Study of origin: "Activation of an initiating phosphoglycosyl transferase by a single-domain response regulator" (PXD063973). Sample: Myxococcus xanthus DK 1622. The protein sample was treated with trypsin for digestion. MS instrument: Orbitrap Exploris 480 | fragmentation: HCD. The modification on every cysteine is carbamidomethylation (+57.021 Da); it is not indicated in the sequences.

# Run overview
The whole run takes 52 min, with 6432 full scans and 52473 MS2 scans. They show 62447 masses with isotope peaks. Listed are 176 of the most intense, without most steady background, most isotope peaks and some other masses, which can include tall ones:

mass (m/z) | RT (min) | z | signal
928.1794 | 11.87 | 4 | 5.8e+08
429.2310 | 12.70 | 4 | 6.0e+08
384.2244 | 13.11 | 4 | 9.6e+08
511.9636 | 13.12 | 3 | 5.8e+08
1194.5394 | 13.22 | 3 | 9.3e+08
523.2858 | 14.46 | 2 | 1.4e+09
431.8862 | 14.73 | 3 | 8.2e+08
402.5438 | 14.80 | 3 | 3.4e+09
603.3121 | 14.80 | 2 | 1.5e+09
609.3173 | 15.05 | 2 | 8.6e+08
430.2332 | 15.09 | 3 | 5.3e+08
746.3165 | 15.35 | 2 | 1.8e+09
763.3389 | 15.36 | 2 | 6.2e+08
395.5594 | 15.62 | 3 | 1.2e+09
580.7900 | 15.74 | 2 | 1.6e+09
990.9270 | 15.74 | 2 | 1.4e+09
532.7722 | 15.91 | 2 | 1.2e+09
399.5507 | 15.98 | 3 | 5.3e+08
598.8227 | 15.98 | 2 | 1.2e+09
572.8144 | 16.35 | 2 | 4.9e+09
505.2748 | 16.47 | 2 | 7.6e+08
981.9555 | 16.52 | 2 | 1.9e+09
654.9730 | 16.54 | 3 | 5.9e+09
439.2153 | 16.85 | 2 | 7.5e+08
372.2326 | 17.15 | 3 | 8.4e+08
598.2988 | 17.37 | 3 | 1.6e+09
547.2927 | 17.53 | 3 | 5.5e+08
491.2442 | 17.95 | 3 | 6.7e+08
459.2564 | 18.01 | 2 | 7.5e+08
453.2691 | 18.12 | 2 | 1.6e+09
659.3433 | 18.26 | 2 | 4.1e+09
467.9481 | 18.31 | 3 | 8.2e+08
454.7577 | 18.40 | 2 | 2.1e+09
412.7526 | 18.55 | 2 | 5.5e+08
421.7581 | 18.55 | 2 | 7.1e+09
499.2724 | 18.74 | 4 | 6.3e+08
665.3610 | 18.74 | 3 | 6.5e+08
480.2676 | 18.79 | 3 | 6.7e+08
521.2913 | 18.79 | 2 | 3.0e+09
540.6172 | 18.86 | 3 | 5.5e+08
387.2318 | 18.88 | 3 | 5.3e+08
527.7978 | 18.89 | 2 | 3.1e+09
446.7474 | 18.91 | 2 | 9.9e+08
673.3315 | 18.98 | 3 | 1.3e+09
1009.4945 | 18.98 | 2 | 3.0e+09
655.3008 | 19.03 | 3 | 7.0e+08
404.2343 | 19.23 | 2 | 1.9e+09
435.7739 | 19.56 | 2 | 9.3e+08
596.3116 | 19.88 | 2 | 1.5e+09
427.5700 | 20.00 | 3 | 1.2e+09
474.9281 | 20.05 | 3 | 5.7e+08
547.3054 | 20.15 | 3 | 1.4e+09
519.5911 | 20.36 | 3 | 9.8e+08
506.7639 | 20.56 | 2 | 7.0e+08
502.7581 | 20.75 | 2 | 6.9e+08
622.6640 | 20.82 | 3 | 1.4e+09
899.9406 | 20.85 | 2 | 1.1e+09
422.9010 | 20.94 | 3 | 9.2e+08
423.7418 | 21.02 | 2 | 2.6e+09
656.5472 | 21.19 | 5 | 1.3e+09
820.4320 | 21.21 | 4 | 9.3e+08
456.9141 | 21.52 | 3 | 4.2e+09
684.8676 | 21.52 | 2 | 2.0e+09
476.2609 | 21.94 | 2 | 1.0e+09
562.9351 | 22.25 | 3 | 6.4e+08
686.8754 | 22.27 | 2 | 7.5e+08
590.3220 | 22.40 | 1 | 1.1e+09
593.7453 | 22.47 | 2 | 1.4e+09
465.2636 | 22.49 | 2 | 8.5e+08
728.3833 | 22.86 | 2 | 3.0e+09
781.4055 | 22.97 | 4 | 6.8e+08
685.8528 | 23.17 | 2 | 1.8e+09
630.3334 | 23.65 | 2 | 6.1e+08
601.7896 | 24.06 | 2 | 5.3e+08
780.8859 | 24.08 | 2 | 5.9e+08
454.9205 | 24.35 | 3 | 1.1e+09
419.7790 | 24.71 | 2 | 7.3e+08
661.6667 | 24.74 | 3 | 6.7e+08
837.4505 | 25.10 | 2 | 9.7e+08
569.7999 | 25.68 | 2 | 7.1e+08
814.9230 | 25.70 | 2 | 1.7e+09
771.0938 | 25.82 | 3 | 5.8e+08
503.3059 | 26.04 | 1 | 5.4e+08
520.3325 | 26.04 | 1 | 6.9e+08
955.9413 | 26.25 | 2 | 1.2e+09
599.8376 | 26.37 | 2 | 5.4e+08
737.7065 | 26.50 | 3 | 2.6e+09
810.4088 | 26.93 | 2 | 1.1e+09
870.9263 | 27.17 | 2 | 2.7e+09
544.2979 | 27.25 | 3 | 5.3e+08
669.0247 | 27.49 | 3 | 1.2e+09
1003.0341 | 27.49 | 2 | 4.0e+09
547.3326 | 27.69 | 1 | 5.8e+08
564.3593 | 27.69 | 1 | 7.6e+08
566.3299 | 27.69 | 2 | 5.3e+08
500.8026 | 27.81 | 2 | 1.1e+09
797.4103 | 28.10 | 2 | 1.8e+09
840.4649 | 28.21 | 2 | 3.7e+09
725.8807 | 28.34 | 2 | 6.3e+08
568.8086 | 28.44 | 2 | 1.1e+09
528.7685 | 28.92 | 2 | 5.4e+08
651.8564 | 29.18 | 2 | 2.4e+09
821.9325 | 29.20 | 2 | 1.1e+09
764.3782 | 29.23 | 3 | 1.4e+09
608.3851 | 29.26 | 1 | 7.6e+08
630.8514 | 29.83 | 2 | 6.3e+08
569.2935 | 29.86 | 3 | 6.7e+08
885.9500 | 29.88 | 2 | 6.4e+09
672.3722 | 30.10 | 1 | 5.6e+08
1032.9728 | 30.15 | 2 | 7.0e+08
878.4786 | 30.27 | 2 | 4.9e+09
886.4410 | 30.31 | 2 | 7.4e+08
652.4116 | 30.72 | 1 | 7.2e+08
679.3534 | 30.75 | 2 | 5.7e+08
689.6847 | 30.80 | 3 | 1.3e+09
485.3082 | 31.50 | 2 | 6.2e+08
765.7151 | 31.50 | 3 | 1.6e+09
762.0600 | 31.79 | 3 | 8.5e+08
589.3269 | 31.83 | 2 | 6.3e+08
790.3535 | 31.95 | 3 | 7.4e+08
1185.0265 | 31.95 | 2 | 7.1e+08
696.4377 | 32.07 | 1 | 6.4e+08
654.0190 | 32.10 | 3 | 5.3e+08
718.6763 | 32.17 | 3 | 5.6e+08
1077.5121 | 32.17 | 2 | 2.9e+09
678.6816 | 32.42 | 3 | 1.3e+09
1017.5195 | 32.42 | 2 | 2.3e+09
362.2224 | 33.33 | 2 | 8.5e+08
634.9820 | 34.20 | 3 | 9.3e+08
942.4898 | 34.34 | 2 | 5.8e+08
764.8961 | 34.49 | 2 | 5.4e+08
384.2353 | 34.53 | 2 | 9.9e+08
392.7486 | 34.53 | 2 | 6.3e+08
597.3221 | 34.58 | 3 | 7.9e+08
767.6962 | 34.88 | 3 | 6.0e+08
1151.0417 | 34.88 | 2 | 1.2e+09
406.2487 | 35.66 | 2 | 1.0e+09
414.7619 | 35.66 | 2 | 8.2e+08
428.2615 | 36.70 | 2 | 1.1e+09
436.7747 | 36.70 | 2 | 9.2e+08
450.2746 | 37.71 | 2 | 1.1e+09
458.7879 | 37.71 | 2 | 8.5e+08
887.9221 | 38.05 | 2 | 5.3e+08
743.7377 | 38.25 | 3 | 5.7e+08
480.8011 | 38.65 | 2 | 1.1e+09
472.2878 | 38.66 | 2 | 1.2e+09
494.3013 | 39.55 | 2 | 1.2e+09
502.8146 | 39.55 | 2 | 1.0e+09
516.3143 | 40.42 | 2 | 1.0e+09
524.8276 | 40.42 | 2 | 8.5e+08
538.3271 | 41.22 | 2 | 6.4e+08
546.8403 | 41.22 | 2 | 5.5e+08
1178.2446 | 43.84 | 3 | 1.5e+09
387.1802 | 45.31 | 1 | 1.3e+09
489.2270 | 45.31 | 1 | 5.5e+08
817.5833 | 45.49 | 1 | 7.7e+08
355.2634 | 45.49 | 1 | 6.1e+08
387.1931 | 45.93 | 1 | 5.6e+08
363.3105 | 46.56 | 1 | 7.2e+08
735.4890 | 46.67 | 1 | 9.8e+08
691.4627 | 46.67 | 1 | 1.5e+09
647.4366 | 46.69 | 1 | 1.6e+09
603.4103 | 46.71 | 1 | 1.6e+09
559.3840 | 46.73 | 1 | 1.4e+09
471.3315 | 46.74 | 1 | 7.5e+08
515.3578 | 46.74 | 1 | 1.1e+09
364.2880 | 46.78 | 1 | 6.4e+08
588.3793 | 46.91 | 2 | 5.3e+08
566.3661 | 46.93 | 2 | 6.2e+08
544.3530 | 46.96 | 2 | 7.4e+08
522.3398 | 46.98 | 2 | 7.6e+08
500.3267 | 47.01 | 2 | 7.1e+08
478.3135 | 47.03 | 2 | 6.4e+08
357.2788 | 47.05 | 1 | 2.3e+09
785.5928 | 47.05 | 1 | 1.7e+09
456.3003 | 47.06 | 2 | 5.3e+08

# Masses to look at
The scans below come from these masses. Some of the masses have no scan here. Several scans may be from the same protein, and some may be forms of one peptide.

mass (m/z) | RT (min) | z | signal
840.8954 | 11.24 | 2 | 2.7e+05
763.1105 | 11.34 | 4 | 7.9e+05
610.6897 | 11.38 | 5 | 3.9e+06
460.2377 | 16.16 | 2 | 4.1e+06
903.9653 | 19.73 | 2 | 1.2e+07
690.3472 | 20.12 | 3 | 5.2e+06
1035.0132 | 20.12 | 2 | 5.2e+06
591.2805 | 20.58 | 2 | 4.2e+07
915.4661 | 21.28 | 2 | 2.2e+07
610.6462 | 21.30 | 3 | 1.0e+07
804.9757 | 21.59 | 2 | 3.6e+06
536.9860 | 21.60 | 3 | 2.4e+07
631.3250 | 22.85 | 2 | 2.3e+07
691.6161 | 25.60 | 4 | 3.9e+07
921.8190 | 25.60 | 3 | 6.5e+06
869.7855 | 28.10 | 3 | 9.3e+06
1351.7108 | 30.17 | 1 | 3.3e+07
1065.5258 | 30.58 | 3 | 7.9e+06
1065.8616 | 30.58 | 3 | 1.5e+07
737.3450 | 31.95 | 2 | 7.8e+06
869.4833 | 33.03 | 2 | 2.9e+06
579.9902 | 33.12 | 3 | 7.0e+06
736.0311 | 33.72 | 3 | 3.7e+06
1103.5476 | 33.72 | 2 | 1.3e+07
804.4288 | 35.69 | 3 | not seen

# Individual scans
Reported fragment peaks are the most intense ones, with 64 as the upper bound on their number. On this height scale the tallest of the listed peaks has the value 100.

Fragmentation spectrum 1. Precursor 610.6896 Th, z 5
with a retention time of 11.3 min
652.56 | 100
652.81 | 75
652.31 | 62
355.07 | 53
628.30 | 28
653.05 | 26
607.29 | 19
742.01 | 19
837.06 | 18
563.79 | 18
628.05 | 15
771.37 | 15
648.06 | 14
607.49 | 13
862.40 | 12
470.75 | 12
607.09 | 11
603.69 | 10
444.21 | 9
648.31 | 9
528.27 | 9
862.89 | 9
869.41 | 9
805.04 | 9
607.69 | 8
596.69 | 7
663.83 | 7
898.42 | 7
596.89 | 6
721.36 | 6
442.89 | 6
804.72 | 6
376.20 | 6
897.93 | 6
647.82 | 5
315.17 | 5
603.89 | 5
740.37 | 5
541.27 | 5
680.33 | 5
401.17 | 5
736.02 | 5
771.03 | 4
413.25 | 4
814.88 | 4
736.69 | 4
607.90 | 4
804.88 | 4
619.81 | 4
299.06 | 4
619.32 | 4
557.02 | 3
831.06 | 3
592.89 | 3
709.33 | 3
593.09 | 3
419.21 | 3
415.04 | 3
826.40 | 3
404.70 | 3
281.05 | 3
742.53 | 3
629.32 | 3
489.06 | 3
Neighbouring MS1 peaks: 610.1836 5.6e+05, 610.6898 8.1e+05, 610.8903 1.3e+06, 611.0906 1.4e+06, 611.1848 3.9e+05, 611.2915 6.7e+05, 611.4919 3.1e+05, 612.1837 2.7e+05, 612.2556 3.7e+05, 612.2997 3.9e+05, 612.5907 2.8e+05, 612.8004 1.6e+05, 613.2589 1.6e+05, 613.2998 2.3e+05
Peak identities:
ion	m/z
b(3)	315.17
y(10)+++	376.20
b(8)-H2O++	404.70
y(7)++	413.25
y(11)+++	419.21
y(12)+++	442.89
b(4)	444.21
y(8)++	470.75
y(9)++	528.27
b(5)	541.27
y(10)++	563.79
p-H2O^5	607.09
p-NH3^5	607.29
p-NH3^5 iso1	607.49
p-NH3^5 iso2	607.69
y(11)-H2O++	619.32
y(11)-NH3++	619.81
y(11)++	628.30
y(12)++	663.83
y(13)++	721.36
b(14)++	740.37
y(20)+++	742.01
y(21)+++	771.03
y(22)+++	804.72
b(15)++	804.88
b(8)	826.40
y(23)+++	837.06
b(16)++	862.40
y(24)+++	869.41
b(17)++	897.93
Best hit: AKDEPPTSPARAEEEDAEADDSGRPRPR (confidence 90%)

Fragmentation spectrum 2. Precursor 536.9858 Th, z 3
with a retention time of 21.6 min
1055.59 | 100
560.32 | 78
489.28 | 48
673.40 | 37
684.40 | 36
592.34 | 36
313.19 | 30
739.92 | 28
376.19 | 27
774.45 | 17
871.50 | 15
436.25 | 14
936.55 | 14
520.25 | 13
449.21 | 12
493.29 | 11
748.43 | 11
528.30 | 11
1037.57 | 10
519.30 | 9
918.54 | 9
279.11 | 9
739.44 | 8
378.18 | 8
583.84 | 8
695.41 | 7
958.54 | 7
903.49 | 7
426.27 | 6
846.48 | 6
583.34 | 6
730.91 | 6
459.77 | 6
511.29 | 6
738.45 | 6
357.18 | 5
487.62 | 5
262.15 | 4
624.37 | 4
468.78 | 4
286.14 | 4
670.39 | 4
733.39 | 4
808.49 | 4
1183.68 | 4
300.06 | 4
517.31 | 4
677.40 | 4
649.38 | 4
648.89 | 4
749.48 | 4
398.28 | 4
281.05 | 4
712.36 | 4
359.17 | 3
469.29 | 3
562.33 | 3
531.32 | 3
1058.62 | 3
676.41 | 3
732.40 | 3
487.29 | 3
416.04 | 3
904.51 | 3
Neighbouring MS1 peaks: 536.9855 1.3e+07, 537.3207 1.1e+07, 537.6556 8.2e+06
Peak identities:
ion	m/z
y(2)	262.15
internal SPT	286.14
b(3)	313.19
y(3)-NH3	359.17
y(3)	376.19
a(4)	398.28
b(4)	426.27
y(8)++	436.25
b(9)-H2O++	459.77
b(9)++	468.78
y(4)	489.28
y(10)-H2O++	519.30
y(10)++	528.30
y(5)	560.32
y(11)-H2O++	583.34
y(11)-H2O++ iso1	583.84
y(11)++	592.34
y(12)++	648.89
y(6)	673.40
y(13)++	684.40
b(7)	738.45
y(14)-NH3++	739.92
y(14)++	748.43
y(7)	774.45
y(8)	871.50
b(9)-H2O	918.54
b(9)	936.55
y(9)	958.54
y(10)-H2O	1037.57
y(10)	1055.59
y(11)	1183.68
Best hit: LQAIKPSPTLALNSR (confidence 99%)

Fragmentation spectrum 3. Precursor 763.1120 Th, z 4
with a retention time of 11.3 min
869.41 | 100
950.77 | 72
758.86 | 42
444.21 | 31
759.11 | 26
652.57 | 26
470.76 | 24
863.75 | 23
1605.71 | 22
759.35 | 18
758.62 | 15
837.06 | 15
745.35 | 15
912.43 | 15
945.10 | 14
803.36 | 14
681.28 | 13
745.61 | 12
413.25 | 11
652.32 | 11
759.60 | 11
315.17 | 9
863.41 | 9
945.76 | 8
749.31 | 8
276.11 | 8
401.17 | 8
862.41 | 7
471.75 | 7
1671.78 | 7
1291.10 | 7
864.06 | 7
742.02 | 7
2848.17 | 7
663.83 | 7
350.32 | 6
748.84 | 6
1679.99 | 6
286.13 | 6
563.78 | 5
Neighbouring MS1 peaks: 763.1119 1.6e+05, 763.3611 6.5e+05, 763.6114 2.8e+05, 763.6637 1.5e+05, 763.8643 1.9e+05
The same neutral mass as scan 1, in a different charge state and at about the same time. Recurring here: that scan's b(3), b(4), y(7)++, y(8)++, y(12)++, y(20)+++, y(23)+++ and y(24)+++.
Peak identities:
ion	m/z
b(3)	315.17
y(7)++	413.25
b(4)	444.21
y(8)++	470.76
y(12)++	663.83
y(20)+++	742.02
y(27)++++	745.35
y(27)++++ iso1	745.61
p-H2O++++	758.62
p-NH3++++	758.86
p-NH3++++ iso1	759.11
y(23)+++	837.06
y(24)+++	869.41
y(25)+++	912.43
y(26)+++	950.77
Best hit: AKDEPPTSPARAEEEDAEADDSGRPRPR (confidence 90%)

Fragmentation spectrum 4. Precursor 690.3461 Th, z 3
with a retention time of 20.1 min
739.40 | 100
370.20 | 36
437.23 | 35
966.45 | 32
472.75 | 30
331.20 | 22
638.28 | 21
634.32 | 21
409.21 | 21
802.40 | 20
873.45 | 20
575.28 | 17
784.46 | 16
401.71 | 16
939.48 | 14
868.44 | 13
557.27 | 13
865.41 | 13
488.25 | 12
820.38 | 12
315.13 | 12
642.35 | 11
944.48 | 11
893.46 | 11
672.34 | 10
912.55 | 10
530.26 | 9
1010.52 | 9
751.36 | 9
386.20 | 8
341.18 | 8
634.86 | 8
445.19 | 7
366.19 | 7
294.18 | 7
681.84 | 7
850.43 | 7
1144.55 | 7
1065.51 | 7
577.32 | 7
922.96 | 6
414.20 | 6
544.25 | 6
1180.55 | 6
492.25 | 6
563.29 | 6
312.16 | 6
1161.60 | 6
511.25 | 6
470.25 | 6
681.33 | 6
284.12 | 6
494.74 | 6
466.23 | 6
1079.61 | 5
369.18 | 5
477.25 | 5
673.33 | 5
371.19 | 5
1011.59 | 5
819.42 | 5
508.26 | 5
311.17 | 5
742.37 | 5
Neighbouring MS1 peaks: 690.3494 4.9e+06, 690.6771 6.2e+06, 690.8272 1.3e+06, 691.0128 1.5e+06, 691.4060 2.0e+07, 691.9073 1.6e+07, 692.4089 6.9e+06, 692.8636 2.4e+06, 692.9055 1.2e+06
Peak identities:
ion	m/z
b(3)	284.12
internal AAPA	311.17
internal PVD	312.16
y(3)	331.20
internal PAEA	369.18
y(7)++	370.20
internal PPPAE	492.25
internal PAAAAE	511.25
internal PPPAEA	563.29
y(6)	642.35
y(7)	739.40
b(9)	820.38
y(8)-H2O	850.43
y(8)	868.44
y(19)++	893.46
y(9)	939.48
y(10)	1010.52
Best hit: DAPPPAEAAPAAAAEPPVDPSK (confidence 90%)
Probably co-isolated: AGADVTNIGDGDFK (2+, m/z 690.32): y(2) 294.18, b(4) 315.13, y(3) 409.21, b(5) 414.20, y(4) 466.23, y(6) 638.28, b(8) 742.37, y(7) 751.36, y(8) 865.41, y(9) 966.45, y(11) 1180.55

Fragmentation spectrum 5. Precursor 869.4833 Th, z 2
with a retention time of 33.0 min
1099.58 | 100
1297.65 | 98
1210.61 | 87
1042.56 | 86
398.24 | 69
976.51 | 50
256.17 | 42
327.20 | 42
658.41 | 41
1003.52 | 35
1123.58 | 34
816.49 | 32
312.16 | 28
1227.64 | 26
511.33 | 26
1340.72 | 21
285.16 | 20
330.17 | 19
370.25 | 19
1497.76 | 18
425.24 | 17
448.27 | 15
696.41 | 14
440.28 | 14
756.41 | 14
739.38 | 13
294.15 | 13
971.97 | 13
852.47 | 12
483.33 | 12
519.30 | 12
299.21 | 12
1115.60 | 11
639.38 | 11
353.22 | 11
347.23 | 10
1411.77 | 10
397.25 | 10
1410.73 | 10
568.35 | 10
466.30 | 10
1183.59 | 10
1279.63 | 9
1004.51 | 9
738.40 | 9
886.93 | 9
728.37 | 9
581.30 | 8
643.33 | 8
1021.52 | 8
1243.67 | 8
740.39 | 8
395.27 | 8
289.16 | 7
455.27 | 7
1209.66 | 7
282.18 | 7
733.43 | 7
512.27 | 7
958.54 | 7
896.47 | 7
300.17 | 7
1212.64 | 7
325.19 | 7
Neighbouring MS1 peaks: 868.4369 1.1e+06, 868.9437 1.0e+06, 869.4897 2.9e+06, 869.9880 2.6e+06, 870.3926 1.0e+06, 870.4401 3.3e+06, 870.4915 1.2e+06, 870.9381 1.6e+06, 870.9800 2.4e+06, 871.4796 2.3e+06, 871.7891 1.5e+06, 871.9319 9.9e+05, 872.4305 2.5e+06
Peak identities:
ion	m/z
b(3)	256.17
a(4)	299.21
b(4)	327.20
a(5)	370.25
b(5)	398.24
a(6)	483.33
b(6)	511.33
y(5)	519.30
b(7)	639.38
b(8)	696.41
y(7)	733.43
y(10)	1042.56
y(11)	1099.58
y(12)-NH3	1210.61
y(12)	1227.64
y(13)	1340.72
y(14)	1411.77
Best hit: AALAALQGPPDTIAAMVK (confidence 90%)
Probably co-isolated: ELSISSFCGTPLTSLK (2+, m/z 870.44): b(3) 330.17, y(3) 347.23, y(4) 448.27, y(6) 658.41, y(8) 816.49, y(9) 976.51, y(10) 1123.58, y(12) 1297.65, y(13) 1410.73, y(14) 1497.76

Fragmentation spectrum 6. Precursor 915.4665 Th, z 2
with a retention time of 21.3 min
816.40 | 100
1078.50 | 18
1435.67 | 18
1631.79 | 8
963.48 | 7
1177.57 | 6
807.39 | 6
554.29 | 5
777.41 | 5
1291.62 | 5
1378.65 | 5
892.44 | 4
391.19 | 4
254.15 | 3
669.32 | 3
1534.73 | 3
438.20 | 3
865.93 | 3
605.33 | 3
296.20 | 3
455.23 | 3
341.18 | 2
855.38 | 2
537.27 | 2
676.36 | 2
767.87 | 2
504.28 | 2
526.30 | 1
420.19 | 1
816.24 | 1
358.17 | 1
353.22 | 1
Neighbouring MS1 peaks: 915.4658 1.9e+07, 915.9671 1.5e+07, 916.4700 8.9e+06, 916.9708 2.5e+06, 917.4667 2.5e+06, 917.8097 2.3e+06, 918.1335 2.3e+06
Peak identities:
ion	m/z
internal PVG	254.15
b(3)	296.20
internal PVGS	341.18
internal VPVG	353.22
internal VGSN	358.17
y(3)	391.19
internal PVGSN	455.23
y(4)	504.28
internal PVGSNV	554.29
y(5)	605.33
y(6)	676.36
y(15)++	767.87
y(7)	777.41
y(16)-H2O++	807.39
y(16)++	816.40
y(17)++	865.93
y(8)	892.44
y(9)	963.48
y(10)	1078.50
y(11)	1177.57
y(12)	1291.62
y(13)	1378.65
y(14)	1435.67
y(15)	1534.73
y(16)	1631.79
Best hit: VVPVGSNVDADTATLSER (confidence 99%)

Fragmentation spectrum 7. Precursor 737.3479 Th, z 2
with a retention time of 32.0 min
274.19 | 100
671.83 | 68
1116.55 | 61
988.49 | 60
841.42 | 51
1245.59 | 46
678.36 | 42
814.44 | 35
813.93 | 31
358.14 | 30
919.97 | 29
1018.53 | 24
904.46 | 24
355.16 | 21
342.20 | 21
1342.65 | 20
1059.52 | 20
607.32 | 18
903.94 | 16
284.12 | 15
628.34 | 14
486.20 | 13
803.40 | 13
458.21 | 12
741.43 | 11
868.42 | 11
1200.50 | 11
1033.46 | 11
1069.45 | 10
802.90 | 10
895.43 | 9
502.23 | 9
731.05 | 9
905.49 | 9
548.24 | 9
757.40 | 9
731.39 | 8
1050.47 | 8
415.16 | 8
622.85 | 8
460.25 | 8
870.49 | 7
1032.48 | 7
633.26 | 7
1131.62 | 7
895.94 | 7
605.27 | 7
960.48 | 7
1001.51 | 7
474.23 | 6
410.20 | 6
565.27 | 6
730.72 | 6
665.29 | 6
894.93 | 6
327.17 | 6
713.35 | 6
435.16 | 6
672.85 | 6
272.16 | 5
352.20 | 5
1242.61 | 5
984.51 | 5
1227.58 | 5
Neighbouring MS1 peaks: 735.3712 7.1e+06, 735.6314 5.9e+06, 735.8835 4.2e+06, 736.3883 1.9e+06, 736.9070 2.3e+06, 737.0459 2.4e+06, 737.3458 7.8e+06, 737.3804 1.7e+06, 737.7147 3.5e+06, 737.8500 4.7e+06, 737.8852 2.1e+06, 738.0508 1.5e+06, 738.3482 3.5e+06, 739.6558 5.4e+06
Peak identities:
ion	m/z
y(2)	274.19
internal PEG	284.12
internal PEGA	355.16
b(3)	358.14
b(4)	415.16
a(5)	458.21
y(4)	460.25
b(5)	486.20
internal PEGAF	502.23
y(5)	607.32
internal PEGAFY	665.29
y(12)++	671.83
y(6)	678.36
y(7)	841.42
y(8)	988.49
y(9)	1059.52
y(10)	1116.55
b(11)	1200.50
y(11)-H2O	1227.58
y(11)	1245.59
y(12)	1342.65
Best hit: MPEGAFYAFADVR (confidence 99%)

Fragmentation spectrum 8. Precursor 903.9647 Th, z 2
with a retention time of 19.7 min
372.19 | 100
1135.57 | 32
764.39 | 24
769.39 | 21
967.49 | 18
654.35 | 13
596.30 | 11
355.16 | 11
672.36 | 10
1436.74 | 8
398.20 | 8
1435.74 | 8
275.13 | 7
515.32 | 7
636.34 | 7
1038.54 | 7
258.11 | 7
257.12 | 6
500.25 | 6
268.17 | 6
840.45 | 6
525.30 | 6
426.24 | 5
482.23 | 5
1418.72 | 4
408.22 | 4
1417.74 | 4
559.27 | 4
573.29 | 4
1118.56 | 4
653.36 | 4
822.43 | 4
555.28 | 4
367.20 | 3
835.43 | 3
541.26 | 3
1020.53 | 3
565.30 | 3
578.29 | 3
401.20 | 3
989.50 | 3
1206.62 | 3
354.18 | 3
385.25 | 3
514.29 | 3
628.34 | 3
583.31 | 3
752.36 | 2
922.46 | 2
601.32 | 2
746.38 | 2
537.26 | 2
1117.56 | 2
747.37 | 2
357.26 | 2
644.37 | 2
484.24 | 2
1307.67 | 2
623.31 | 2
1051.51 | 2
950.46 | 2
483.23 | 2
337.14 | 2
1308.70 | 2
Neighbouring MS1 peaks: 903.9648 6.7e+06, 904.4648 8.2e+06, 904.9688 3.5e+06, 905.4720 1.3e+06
Peak identities:
ion	m/z
y(2)-H2O	257.12
y(2)-NH3	258.11
b(3)-H2O	268.17
y(2)	275.13
y(3)-H2O	354.18
y(3)-NH3	355.16
internal PAPT	367.20
y(3)	372.19
b(4)	385.25
internal PTAQ	398.20
internal TAVE	401.20
y(4)-H2O	482.23
y(4)	500.25
b(5)	514.29
internal PAPTPT	565.30
b(6)-H2O	583.31
internal PTPTAQ	596.30
b(6)	601.32
internal PTAQPQ	623.31
a(7)	644.37
b(7)-H2O	654.35
b(7)	672.36
y(7)-NH3	752.36
y(7)	769.39
b(9)	840.45
y(9)-NH3	950.46
y(9)	967.49
b(11)-H2O	1020.53
b(11)	1038.54
y(11)-H2O	1117.56
y(11)-NH3	1118.56
y(11)	1135.57
y(12)	1206.62
b(15)-H2O	1417.74
b(15)-NH3	1418.72
b(15)	1435.74
b(15) iso1	1436.74
Best hit: LTAVESAPAPTPTAQPQQ (confidence 99%)

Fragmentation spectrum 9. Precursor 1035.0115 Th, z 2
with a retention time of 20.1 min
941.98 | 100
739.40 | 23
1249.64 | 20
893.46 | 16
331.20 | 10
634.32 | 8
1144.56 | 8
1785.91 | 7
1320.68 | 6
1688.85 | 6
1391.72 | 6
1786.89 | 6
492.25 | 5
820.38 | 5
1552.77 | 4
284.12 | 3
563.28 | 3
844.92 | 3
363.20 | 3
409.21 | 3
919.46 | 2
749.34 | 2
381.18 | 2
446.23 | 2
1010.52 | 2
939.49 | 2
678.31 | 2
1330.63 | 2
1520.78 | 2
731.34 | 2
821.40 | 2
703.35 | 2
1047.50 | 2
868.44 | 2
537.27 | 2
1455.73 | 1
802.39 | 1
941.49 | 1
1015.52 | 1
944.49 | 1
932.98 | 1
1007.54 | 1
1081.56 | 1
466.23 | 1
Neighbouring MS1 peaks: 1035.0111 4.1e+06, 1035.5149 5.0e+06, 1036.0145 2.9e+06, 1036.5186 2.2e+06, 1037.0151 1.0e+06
Same neutral mass as scan 4, at another charge and at about the same time. Recurring here: scan 4's b(3), b(9), y(3), y(7), y(8), y(9), y(10) and y(19)++.
Peak identities:
ion	m/z
b(3)	284.12
y(3)	331.20
internal APPP	363.20
b(4)	381.18
internal PPVD	409.21
y(4)	446.23
internal PPAEA	466.23
internal PPPAE	492.25
internal PPPAEA	563.28
b(7)	678.31
b(8)-H2O	731.34
y(7)	739.40
b(8)	749.34
b(9)	820.38
y(18)++	844.92
y(8)	868.44
y(19)++	893.46
y(20)-H2O++	932.98
y(9)	939.49
y(20)++	941.98
y(10)	1010.52
y(11)	1081.56
y(13)	1249.64
y(14)	1320.68
b(15)	1330.63
y(15)	1391.72
y(16)	1520.78
y(18)	1688.85
y(19)	1785.91
Best hit: DAPPPAEAAPAAAAEPPVDPSK (confidence 99%)

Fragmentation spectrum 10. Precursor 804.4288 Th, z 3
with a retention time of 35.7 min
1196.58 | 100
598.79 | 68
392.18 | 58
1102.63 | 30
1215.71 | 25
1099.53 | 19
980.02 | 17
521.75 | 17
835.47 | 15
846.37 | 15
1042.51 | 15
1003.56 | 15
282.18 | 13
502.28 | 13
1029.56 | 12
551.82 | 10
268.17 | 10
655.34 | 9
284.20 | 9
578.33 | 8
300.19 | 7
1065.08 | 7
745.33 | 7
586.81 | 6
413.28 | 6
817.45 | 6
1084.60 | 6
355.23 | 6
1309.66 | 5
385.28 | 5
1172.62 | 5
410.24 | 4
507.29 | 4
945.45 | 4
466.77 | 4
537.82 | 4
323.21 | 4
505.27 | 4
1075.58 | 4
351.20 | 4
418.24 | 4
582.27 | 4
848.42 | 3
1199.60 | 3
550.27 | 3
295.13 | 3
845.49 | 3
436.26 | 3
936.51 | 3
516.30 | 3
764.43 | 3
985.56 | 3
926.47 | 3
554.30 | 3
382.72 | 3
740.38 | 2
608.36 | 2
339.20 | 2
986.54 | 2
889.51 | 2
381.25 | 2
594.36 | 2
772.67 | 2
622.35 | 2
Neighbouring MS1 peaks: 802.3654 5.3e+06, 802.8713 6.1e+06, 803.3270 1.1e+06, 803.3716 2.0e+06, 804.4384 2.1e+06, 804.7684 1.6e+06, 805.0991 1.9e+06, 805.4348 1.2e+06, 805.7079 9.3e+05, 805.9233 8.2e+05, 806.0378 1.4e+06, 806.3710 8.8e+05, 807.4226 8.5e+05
Peak identities:
ion	m/z
internal APV	268.17
internal AVL	284.20
internal APVA	339.20
internal PGPV	351.20
internal PAVL	381.25
b(8)++	382.72
internal PVAAA	410.24
b(9)++	418.24
internal PAPVA	436.26
b(10)++	466.77
b(11)++	502.28
b(5)-H2O	505.27
internal PAPVAA	507.29
y(8)++	521.75
y(9)++	550.27
b(12)++	551.82
y(4)	582.27
a(6)	594.36
y(10)++	598.79
b(13)++	608.36
b(6)	622.35
y(11)++	655.34
y(13)++	740.38
y(5)	745.33
b(8)	764.43
b(9)-H2O	817.45
b(9)	835.47
y(6)	846.37
y(18)-NH3++	936.51
y(7)	945.45
b(20)-H2O++	980.02
b(11)-H2O	985.56
b(11)-NH3	986.54
b(11)	1003.56
y(8)	1042.51
b(12)-H2O	1084.60
y(9)	1099.53
b(12)	1102.63
y(10)	1196.58
b(13)	1215.71
y(11)	1309.66
Best hit: EKPAPVAAAPAVLPGPVTYFMER (confidence 99%)

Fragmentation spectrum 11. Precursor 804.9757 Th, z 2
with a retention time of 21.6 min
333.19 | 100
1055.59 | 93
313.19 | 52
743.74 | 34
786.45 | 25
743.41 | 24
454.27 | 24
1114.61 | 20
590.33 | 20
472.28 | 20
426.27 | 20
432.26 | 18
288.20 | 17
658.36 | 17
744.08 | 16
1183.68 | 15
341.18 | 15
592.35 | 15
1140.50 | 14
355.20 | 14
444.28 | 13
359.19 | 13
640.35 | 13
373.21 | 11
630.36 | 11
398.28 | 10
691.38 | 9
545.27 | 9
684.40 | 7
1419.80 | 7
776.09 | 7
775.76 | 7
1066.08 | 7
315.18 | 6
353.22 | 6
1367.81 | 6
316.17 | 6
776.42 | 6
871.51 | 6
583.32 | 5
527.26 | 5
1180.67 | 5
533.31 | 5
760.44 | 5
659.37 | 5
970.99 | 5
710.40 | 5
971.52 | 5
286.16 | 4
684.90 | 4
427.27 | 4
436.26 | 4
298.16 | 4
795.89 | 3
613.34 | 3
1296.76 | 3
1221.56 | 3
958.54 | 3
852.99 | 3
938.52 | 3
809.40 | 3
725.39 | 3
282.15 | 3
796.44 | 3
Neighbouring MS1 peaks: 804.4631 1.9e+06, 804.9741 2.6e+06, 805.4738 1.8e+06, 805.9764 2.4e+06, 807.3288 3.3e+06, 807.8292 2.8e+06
The same neutral mass as scan 2, at another charge and at about the same time. Shared peaks include scan 2's b(4), y(8), y(8)++, y(9), y(10), y(11), y(11)++ and y(13)++.
Peak identities:
ion	m/z
internal PSP	282.15
b(3)	313.19
a(4)	398.28
b(4)	426.27
y(8)++	436.26
y(11)++	592.35
y(13)++	684.40
y(8)	871.51
y(9)	958.54
y(10)	1055.59
y(11)	1183.68
y(12)	1296.76
y(13)	1367.81
Best hit: LQAIKPSPTLALNSR (confidence 90%)

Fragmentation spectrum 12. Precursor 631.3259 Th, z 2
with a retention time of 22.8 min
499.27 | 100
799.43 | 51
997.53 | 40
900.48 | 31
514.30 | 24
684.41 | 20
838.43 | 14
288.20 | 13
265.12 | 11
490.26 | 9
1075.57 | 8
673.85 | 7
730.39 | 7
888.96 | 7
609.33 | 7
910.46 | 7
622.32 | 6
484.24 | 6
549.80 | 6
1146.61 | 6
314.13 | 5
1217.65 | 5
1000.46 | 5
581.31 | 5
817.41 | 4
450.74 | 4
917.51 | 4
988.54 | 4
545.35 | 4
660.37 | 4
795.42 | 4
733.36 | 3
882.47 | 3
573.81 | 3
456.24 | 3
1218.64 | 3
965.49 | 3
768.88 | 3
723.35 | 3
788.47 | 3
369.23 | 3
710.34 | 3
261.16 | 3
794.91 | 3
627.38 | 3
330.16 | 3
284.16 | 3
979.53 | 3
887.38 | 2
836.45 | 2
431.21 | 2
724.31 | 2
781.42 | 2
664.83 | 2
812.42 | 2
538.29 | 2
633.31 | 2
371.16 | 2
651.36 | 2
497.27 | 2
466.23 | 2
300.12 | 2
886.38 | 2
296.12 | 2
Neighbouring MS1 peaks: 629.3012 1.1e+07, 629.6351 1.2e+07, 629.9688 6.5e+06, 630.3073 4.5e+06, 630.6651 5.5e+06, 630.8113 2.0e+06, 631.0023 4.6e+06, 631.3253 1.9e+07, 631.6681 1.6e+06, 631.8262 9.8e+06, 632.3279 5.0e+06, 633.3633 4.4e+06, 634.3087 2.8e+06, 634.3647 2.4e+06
Peak identities:
ion	m/z
b(2)	265.12
y(2)	288.20
internal PTN(+0.98)-H2O	296.12
internal PTN(+0.98)	314.13
internal PTN(+0.98)G	371.16
y(8)++	450.74
internal PTN(+0.98)GI	484.24
y(9)-H2O++	490.26
y(4)-NH3	497.27
y(9)++	499.27
y(4)	514.30
y(10)++	549.80
p-H2O++	622.32
y(5)	627.38
y(6)	684.41
y(7)-H2O	781.42
y(7)	799.43
y(8)-H2O	882.47
y(8)	900.48
y(9)-H2O	979.53
y(9)	997.53
Best hit: YTPTN(+0.98)GIPELR (confidence 99%)

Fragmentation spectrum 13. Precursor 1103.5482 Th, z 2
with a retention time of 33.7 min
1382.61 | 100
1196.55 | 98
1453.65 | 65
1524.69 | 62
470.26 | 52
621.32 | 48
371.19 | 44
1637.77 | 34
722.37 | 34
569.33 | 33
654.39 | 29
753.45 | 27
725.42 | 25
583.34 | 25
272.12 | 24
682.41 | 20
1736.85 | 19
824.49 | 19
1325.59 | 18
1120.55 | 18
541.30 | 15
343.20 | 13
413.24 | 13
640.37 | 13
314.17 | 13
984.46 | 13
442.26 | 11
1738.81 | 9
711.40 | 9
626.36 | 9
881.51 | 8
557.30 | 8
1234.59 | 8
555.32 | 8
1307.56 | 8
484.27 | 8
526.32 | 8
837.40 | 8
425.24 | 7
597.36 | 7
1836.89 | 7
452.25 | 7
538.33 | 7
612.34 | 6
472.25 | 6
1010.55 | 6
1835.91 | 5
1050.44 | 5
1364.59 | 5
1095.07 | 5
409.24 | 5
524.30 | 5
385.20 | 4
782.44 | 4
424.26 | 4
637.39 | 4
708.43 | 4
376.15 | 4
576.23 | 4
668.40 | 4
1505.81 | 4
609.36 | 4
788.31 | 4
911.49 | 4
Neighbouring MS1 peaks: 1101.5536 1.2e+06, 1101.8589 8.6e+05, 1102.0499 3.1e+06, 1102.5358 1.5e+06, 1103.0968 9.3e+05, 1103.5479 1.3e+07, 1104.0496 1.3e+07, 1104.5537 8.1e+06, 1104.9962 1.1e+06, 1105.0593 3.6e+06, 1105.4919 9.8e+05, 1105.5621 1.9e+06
Peak identities:
ion	m/z
b(3)	272.12
internal VDV	314.17
b(4)	371.19
internal PDY	376.15
y(3)	409.24
internal VDVV	413.24
a(5)	442.26
b(5)-H2O	452.25
b(5)	470.26
b(6)	569.33
internal PDFDT	576.23
y(5)	621.32
b(7)	682.41
y(6)	722.37
b(8)	753.45
b(9)	824.49
y(7)	837.40
b(10)	881.51
y(8)	984.46
b(11)	1010.55
y(10)	1196.55
y(11)	1325.59
y(12)-H2O	1364.59
y(12)	1382.61
y(13)	1453.65
y(14)	1524.69
y(15)	1637.77
y(16)	1736.85
y(17)	1835.91
Best hit: GVDVVVLAAGEPDFDTPDYVK (confidence 99%)

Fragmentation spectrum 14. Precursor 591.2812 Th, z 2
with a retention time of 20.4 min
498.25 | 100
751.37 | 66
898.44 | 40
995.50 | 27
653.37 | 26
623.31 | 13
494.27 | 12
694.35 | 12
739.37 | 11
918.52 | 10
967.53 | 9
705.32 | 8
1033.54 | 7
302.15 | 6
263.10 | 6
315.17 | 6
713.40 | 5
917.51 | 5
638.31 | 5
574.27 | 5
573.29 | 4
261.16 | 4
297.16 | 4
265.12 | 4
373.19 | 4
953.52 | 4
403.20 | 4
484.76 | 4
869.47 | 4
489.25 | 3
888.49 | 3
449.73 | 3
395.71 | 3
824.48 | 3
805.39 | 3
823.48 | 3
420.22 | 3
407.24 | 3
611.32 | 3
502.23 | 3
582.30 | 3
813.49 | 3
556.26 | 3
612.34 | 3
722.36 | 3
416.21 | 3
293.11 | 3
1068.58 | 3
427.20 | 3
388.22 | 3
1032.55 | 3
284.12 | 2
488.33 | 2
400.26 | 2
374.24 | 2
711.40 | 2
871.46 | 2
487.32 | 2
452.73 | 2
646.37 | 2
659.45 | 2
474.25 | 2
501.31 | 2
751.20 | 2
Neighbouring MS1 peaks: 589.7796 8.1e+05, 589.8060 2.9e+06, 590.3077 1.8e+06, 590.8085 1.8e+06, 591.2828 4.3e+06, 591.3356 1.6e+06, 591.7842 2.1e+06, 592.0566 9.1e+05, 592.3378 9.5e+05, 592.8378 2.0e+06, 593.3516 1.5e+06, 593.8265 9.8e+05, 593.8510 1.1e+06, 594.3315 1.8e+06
Peak identities:
ion	m/z
b(3)	284.12
internal PFG	302.15
internal PFGA	373.19
y(8)++	449.73
y(9)-H2O++	489.25
y(4)	494.27
y(9)++	498.25
y(5)	623.31
y(6)	694.35
y(7)	751.37
y(8)	898.44
y(9)	995.50
Best hit: GEPFGAEGYVR (confidence 99%)

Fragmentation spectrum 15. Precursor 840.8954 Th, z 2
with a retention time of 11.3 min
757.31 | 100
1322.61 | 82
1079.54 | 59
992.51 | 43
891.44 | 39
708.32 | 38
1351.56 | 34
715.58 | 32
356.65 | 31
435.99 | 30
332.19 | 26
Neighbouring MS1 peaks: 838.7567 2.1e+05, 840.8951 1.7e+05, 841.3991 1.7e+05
Peak identities:
ion	m/z
y(3)	332.19
y(9)	891.44
y(10)	992.51
y(11)	1079.54
y(13)	1322.61
Best hit: MVQDQSTSNASSIGQK (confidence 90%)

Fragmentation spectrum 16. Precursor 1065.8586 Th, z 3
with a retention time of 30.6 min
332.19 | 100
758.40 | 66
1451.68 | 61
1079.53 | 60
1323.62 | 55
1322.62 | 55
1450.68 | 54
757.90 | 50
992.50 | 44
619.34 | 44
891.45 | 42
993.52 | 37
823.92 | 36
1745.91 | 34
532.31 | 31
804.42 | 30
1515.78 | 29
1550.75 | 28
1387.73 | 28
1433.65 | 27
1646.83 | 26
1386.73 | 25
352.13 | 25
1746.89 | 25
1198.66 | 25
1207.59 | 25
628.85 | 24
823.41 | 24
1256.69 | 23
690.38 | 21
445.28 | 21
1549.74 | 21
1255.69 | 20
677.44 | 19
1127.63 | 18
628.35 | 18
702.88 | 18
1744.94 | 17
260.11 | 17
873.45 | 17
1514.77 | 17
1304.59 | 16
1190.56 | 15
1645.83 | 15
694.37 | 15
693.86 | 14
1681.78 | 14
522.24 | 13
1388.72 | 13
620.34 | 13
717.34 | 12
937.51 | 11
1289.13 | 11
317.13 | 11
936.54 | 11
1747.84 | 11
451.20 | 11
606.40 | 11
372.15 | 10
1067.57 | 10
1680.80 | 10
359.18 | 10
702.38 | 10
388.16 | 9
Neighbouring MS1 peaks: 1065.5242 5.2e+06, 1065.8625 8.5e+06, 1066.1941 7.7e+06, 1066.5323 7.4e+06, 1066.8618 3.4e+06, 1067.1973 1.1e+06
Peak identities:
ion	m/z
internal MQ	260.11
internal GMQ	317.13
y(3)	332.19
b(3)	352.13
internal QMV	359.18
internal QDQ	372.15
internal AGMQ	388.16
y(4)	445.28
b(4)	451.20
b(5)	522.24
y(5)	532.31
y(6)	619.34
b(13)++	628.35
b(13)++ iso1	628.85
y(7)	690.38
b(14)++	693.86
b(14)++ iso1	694.37
y(14)-NH3++	717.34
b(15)++	757.90
b(15)++ iso1	758.40
b(16)++	823.41
b(16)++ iso1	823.92
y(9)	891.45
y(10)	992.50
y(11)	1079.53
b(11)	1127.63
y(12)-NH3	1190.56
b(12)	1198.66
y(12)	1207.59
b(13)	1255.69
b(13) iso1	1256.69
y(13)	1322.62
b(26)-NH3++	1323.62
b(14)	1386.73
b(14) iso1	1387.73
y(14)-NH3	1433.65
y(14)	1450.68
y(14) iso1	1451.68
b(15)	1514.77
b(15) iso1	1515.78
y(15)	1549.74
y(15) iso1	1550.75
b(16)	1645.83
b(16) iso1	1646.83
y(16)	1680.80
Best hit: MGYVAGPKPLLAGMQMVQDQSTSNASSIGQK isolated at M+1 (confidence 90%)

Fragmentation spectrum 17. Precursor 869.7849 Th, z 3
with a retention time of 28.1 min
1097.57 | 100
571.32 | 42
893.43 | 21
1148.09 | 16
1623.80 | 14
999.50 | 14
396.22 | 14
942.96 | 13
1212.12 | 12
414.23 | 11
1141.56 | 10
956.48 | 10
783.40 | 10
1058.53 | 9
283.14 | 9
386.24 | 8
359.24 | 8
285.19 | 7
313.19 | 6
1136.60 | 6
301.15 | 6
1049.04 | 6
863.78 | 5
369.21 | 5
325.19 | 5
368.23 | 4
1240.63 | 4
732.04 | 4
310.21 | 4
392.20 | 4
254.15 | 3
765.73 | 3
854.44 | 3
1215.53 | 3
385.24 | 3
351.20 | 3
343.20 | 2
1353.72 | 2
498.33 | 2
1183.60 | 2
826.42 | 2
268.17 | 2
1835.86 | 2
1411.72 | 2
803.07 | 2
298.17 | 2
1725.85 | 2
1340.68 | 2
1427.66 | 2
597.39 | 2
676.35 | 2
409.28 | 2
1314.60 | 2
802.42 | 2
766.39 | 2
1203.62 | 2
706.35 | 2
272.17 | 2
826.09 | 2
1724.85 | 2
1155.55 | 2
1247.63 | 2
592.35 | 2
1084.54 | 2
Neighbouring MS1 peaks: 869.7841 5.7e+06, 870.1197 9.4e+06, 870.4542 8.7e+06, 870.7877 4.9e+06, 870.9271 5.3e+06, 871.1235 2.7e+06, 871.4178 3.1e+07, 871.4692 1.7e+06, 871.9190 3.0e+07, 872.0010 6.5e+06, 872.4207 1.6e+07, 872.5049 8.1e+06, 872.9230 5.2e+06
Peak identities:
ion	m/z
a(4)	285.19
internal TPV	298.17
internal AGAT	301.15
internal PVI	310.21
b(4)	313.19
y(3)	359.24
internal ATPV	369.21
a(5)	386.24
y(7)++	392.20
b(5)-H2O	396.22
internal PVIV	409.28
b(5)	414.23
y(5)	571.32
b(7)-H2O	592.35
y(7)	783.40
y(8)	854.44
p-H2O+++	863.78
y(16)++	893.43
y(17)++	942.96
y(18)++	999.50
y(19)++	1049.04
y(10)	1058.53
y(20)++	1097.57
y(21)++	1148.09
y(11)-H2O	1155.55
y(22)++	1183.60
y(23)++	1212.12
y(24)++	1247.63
Best hit: LAGATPVIVPTREEDGFAPDPDAIR (confidence 99%)

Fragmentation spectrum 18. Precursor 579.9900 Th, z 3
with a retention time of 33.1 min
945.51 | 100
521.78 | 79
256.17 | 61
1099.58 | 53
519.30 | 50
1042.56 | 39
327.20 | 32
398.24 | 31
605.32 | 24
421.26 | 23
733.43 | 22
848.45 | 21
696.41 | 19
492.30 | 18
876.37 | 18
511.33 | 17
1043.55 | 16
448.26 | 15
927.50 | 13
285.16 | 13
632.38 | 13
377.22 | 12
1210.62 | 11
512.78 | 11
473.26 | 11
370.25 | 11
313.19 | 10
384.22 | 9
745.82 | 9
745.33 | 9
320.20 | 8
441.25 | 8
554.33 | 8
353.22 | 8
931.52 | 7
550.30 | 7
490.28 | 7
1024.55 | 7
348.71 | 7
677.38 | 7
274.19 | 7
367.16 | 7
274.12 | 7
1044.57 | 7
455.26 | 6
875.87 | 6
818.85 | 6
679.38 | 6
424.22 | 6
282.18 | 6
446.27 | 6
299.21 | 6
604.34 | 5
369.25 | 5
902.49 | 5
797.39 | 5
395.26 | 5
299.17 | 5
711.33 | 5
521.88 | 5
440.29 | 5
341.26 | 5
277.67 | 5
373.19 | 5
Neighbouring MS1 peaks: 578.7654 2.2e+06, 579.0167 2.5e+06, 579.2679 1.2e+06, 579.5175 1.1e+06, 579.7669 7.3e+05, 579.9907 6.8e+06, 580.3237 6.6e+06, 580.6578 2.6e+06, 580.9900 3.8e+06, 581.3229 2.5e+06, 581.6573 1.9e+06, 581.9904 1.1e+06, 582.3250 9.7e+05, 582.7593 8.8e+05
Same neutral mass as scan 5, in a different charge state and at about the same time. The peaks in common include that scan's b(4), b(5), b(6), b(8), y(5), y(7), y(10) and y(11).
Peak identities:
ion	m/z
b(3)	256.17
internal AAM	274.12
internal LQG	299.17
a(4)	299.21
internal ALQ	313.19
b(4)	327.20
internal GPPD	367.16
internal LAAL	369.25
internal AAMV	373.19
y(3)	377.22
internal AALQ	384.22
b(5)	398.24
y(4)	448.26
y(9)++	473.26
b(6)	511.33
y(10)-H2O++	512.78
y(5)	519.30
y(10)++	521.78
y(11)++	550.30
y(12)-H2O++	605.32
y(6)	632.38
b(8)-NH3	679.38
b(8)	696.41
y(7)	733.43
y(8)	848.45
y(9)-H2O	927.50
y(9)	945.51
y(10)-H2O	1024.55
y(10)	1042.56
y(11)	1099.58
y(12)-NH3	1210.62
Best hit: AALAALQGPPDTIAAMVK (confidence 99%)

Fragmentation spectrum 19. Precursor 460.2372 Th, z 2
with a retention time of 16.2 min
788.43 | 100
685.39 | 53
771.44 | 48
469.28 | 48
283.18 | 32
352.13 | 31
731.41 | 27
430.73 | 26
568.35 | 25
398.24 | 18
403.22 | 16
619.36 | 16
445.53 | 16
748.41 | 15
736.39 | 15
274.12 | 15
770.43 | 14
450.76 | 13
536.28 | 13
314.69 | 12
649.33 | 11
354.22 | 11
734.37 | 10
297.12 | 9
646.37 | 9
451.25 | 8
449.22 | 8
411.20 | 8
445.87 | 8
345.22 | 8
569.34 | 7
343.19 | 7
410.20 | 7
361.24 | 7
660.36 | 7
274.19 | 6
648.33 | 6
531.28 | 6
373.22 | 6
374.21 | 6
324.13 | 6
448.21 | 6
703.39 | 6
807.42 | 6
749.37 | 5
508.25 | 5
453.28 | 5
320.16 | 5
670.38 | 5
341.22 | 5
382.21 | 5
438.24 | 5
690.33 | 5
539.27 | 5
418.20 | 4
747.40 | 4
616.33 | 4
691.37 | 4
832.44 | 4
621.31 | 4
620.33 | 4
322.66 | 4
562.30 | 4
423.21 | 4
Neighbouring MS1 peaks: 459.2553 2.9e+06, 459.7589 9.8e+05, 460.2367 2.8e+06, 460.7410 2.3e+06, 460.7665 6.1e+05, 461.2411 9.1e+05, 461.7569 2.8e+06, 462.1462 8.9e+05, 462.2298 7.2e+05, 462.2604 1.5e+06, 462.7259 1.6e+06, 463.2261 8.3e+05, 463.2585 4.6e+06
Peak identities:
ion	m/z
internal GPK	283.18
internal GYV	320.16
y(3)	341.22
b(3)	352.13
internal AGPK	354.22
y(4)	398.24
y(5)	469.28
y(6)	568.35
y(7)	731.41
y(8)	788.43
Best hit: MGYVAGPKP (confidence 99%)

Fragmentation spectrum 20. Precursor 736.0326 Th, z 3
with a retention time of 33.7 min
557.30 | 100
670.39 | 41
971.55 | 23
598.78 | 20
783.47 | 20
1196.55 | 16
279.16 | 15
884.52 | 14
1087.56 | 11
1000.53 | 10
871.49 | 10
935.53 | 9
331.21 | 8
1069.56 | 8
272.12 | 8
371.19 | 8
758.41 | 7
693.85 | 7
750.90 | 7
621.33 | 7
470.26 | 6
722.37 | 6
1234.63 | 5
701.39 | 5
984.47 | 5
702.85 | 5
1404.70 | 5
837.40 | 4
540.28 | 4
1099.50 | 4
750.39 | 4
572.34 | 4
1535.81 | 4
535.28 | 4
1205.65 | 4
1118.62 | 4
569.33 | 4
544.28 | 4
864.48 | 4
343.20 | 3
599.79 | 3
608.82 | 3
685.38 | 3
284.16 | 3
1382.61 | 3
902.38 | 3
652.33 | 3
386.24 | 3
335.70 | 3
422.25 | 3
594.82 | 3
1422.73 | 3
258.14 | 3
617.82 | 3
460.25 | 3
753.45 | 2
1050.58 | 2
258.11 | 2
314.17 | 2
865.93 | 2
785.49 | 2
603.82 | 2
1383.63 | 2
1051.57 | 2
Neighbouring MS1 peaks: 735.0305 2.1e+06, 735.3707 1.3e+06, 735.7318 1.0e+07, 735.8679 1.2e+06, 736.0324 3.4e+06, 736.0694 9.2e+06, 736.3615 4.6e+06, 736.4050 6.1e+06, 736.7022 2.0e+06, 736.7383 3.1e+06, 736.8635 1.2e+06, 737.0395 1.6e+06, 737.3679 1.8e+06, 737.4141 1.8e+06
Same neutral mass as scan 13, at another charge and at about the same time. Recurring here: scan 13's b(6), b(8), y(5), y(6), y(7), y(8), y(10) and y(12).
Peak identities:
ion	m/z
b(3)	272.12
a(4)	343.20
b(4)	371.19
b(5)	470.26
b(6)	569.33
y(10)++	598.78
y(5)	621.33
y(6)	722.37
b(8)	753.45
y(7)	837.40
y(8)	984.47
y(9)	1099.50
y(10)	1196.55
y(12)	1382.61
Best hit: GVDVVVLAAGEPDFDTPDYVK (confidence 99%)
Probably co-isolated: KTGVSVEGIESFSTLIPEGVR (3+, m/z 735.73): y(3) 331.21, y(4) 460.25, y(5) 557.30, b(6) 572.34, y(6) 670.39, b(8) 758.41, y(7) 783.47, b(9) 871.49, y(8) 884.52, y(9) 971.55, b(10) 1000.53, b(11) 1087.56, y(10) 1118.62, y(11) 1205.65, b(12) 1234.63, b(15) 1535.81

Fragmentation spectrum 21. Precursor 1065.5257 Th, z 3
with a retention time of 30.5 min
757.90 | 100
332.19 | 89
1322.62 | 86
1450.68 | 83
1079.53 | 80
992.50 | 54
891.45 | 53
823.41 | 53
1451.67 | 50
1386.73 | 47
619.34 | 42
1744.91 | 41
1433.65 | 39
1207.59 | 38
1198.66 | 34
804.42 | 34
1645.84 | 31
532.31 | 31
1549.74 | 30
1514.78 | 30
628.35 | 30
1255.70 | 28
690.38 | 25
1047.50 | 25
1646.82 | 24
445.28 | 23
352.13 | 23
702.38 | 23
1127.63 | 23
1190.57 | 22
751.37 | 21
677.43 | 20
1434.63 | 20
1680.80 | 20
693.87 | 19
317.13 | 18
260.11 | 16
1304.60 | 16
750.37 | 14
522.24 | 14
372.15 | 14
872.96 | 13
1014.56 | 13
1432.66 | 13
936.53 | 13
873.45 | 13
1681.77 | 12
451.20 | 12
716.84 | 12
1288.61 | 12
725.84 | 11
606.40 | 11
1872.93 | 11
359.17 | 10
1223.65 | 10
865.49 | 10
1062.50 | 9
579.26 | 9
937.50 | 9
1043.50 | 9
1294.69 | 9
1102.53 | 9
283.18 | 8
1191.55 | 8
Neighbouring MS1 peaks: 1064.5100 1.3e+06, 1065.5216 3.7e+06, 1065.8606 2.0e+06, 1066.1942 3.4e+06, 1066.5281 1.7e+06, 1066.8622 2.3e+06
Compared with scan 15, the neutral mass is about 1513.78 Da heavier. Recurring here: scan 15's y(3), y(9), y(10), y(11) and y(13).
Peak identities:
ion	m/z
internal MQ	260.11
internal GPK	283.18
internal GMQ	317.13
y(3)	332.19
b(3)	352.13
internal QMV	359.17
internal QDQ	372.15
y(4)	445.28
b(4)	451.20
b(5)	522.24
y(5)	532.31
b(6)	579.26
y(6)	619.34
b(13)++	628.35
y(7)	690.38
b(14)++	693.87
y(14)-H2O++	716.84
y(14)++	725.84
b(15)++	757.90
b(8)	804.42
b(16)++	823.41
b(17)++	872.96
y(9)-H2O	873.45
y(9)	891.45
y(10)	992.50
b(10)	1014.56
y(11)-NH3	1062.50
y(11)	1079.53
b(11)	1127.63
y(12)-NH3	1190.57
b(12)	1198.66
y(12)	1207.59
b(13)	1255.70
b(25)++	1288.61
y(13)-H2O	1304.60
y(13)	1322.62
b(14)	1386.73
y(14)-H2O	1432.66
y(14)-NH3	1433.65
y(14)	1450.68
b(15)	1514.78
y(15)	1549.74
b(16)	1645.84
y(16)	1680.80
b(17)	1744.91
b(18)	1872.93
Best hit: MGYVAGPKPLLAGMQMVQDQSTSNASSIGQK (confidence 99%)

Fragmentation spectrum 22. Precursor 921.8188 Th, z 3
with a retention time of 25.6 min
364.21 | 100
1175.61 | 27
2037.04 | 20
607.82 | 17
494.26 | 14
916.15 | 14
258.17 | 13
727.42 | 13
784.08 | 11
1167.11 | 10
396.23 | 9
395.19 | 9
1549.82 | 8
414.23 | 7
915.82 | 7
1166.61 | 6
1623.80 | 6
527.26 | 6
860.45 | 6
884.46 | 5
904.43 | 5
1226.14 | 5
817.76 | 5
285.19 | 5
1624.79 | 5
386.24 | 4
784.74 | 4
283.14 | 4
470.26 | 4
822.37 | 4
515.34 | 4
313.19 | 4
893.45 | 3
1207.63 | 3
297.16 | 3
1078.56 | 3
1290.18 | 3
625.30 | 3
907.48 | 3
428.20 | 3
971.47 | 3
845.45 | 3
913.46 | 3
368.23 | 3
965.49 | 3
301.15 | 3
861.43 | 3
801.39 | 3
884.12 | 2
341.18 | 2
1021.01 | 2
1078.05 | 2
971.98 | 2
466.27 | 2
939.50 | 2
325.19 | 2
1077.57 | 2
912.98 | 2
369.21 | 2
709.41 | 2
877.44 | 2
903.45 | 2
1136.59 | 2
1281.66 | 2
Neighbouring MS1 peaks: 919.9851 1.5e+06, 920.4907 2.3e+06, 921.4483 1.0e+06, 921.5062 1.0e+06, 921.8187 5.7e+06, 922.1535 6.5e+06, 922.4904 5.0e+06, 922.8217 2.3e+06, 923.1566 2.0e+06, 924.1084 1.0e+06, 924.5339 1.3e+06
Relative to scan 17, the neutral mass is about 156.10 Da heavier. Recurring here: scan 17's b(4) and b(5). Shifted by that mass, divided by the ion's charge: scan 17's y(3) to 515.34 (y(4) here), y(5) to 727.42 (y(6) here), y(7) to 939.50 (y(8) here), y(7)++ to 470.26 (y(8)++ here), y(16)++ to 971.47 (y(17)++ here).
Peak identities:
ion	m/z
y(4)++	258.17
a(4)	285.19
internal AGAT	301.15
b(4)	313.19
y(6)++	364.21
internal ATPV	369.21
a(5)	386.24
b(5)-H2O	396.23
b(5)	414.23
y(8)++	470.26
y(4)	515.34
y(11)++	607.82
y(6)-H2O	709.41
y(6)	727.42
y(24)+++	860.45
y(25)+++	884.12
y(25)+++ iso1	884.46
b(18)++	912.98
p-H2O+++	915.82
p-NH3+++	916.15
y(8)	939.50
y(17)++	971.47
y(18)++	1021.01
y(21)-H2O++	1166.61
y(21)-NH3++	1167.11
y(21)++	1175.61
y(22)++	1226.14
y(24)-NH3++	1281.66
y(24)++	1290.18
b(15)	1549.82
b(20)	2037.04
Best hit: LAGATPVIVPTREEDGFAPDPDAIRR (confidence 90%)

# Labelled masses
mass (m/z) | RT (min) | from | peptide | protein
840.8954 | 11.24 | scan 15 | MVQDQSTSNASSIGQK | Aminotransferase (Q1D6Z0)
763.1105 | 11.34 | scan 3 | AKDEPPTSPARAEEEDAEADDSGRPRPR | Lipoprotein (Q1DC33)
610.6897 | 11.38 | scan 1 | AKDEPPTSPARAEEEDAEADDSGRPRPR | Lipoprotein (Q1DC33)
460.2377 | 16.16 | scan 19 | MGYVAGPKP | Aminotransferase (Q1D6Z0)
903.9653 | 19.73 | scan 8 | LTAVESAPAPTPTAQPQQ | Lipoprotein (Q1DC33)
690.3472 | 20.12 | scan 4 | DAPPPAEAAPAAAAEPPVDPSK | Lipoprotein (Q1DC33)
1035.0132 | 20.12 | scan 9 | DAPPPAEAAPAAAAEPPVDPSK | Lipoprotein (Q1DC33)
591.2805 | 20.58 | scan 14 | GEPFGAEGYVR | Aminotransferase (Q1D6Z0)
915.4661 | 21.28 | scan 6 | VVPVGSNVDADTATLSER | Lipoprotein (Q1DC33)
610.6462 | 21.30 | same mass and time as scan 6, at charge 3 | VVPVGSNVDADTATLSER | Lipoprotein (Q1DC33)
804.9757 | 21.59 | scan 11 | LQAIKPSPTLALNSR | Aminotransferase (Q1D6Z0)
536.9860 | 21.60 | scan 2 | LQAIKPSPTLALNSR | Aminotransferase (Q1D6Z0)
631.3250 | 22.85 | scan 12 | YTPTN(+0.98)GIPELR | Aminotransferase (Q1D6Z0)
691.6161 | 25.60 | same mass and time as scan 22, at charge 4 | LAGATPVIVPTREEDGFAPDPDAIRR | Aminotransferase (Q1D6Z0)
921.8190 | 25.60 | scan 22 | LAGATPVIVPTREEDGFAPDPDAIRR | Aminotransferase (Q1D6Z0)
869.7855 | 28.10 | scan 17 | LAGATPVIVPTREEDGFAPDPDAIR | Aminotransferase (Q1D6Z0)
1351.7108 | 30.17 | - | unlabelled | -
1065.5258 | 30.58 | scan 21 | MGYVAGPKPLLAGMQMVQDQSTSNASSIGQK | Aminotransferase (Q1D6Z0)
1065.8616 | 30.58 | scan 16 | MGYVAGPKPLLAGMQMVQDQSTSNASSIGQK isolated at M+1 | Aminotransferase (Q1D6Z0)
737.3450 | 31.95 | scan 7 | MPEGAFYAFADVR | Aminotransferase (Q1D6Z0)
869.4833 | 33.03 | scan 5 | AALAALQGPPDTIAAMVK | Aminotransferase (Q1D6Z0)
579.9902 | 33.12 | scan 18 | AALAALQGPPDTIAAMVK | Aminotransferase (Q1D6Z0)
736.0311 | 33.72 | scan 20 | GVDVVVLAAGEPDFDTPDYVK | Aminotransferase (Q1D6Z0)
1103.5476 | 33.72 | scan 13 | GVDVVVLAAGEPDFDTPDYVK | Aminotransferase (Q1D6Z0)
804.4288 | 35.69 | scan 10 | EKPAPVAAAPAVLPGPVTYFMER | Lipoprotein (Q1DC33)

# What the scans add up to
- Scans 1, 3, 4, 6, 8, 9 and 10: 5 peptides of Lipoprotein (MXAN_1539, Q1DC33). These scans cover residues 36-57, 101-123, 133-150, 240-267 and 324-341 of its 341 residues.
- Scans 2, 5, 7, 11, 12, 13, 14, 15, 16, 17, 18, 19, 20, 21 and 22: 11 peptides of Aminotransferase (MXAN_3386, Q1D6Z0). These scans cover residues 7-21, 29-49, 63-73, 133-158, 245-293, 316-328 and 361-371 of its 396 residues.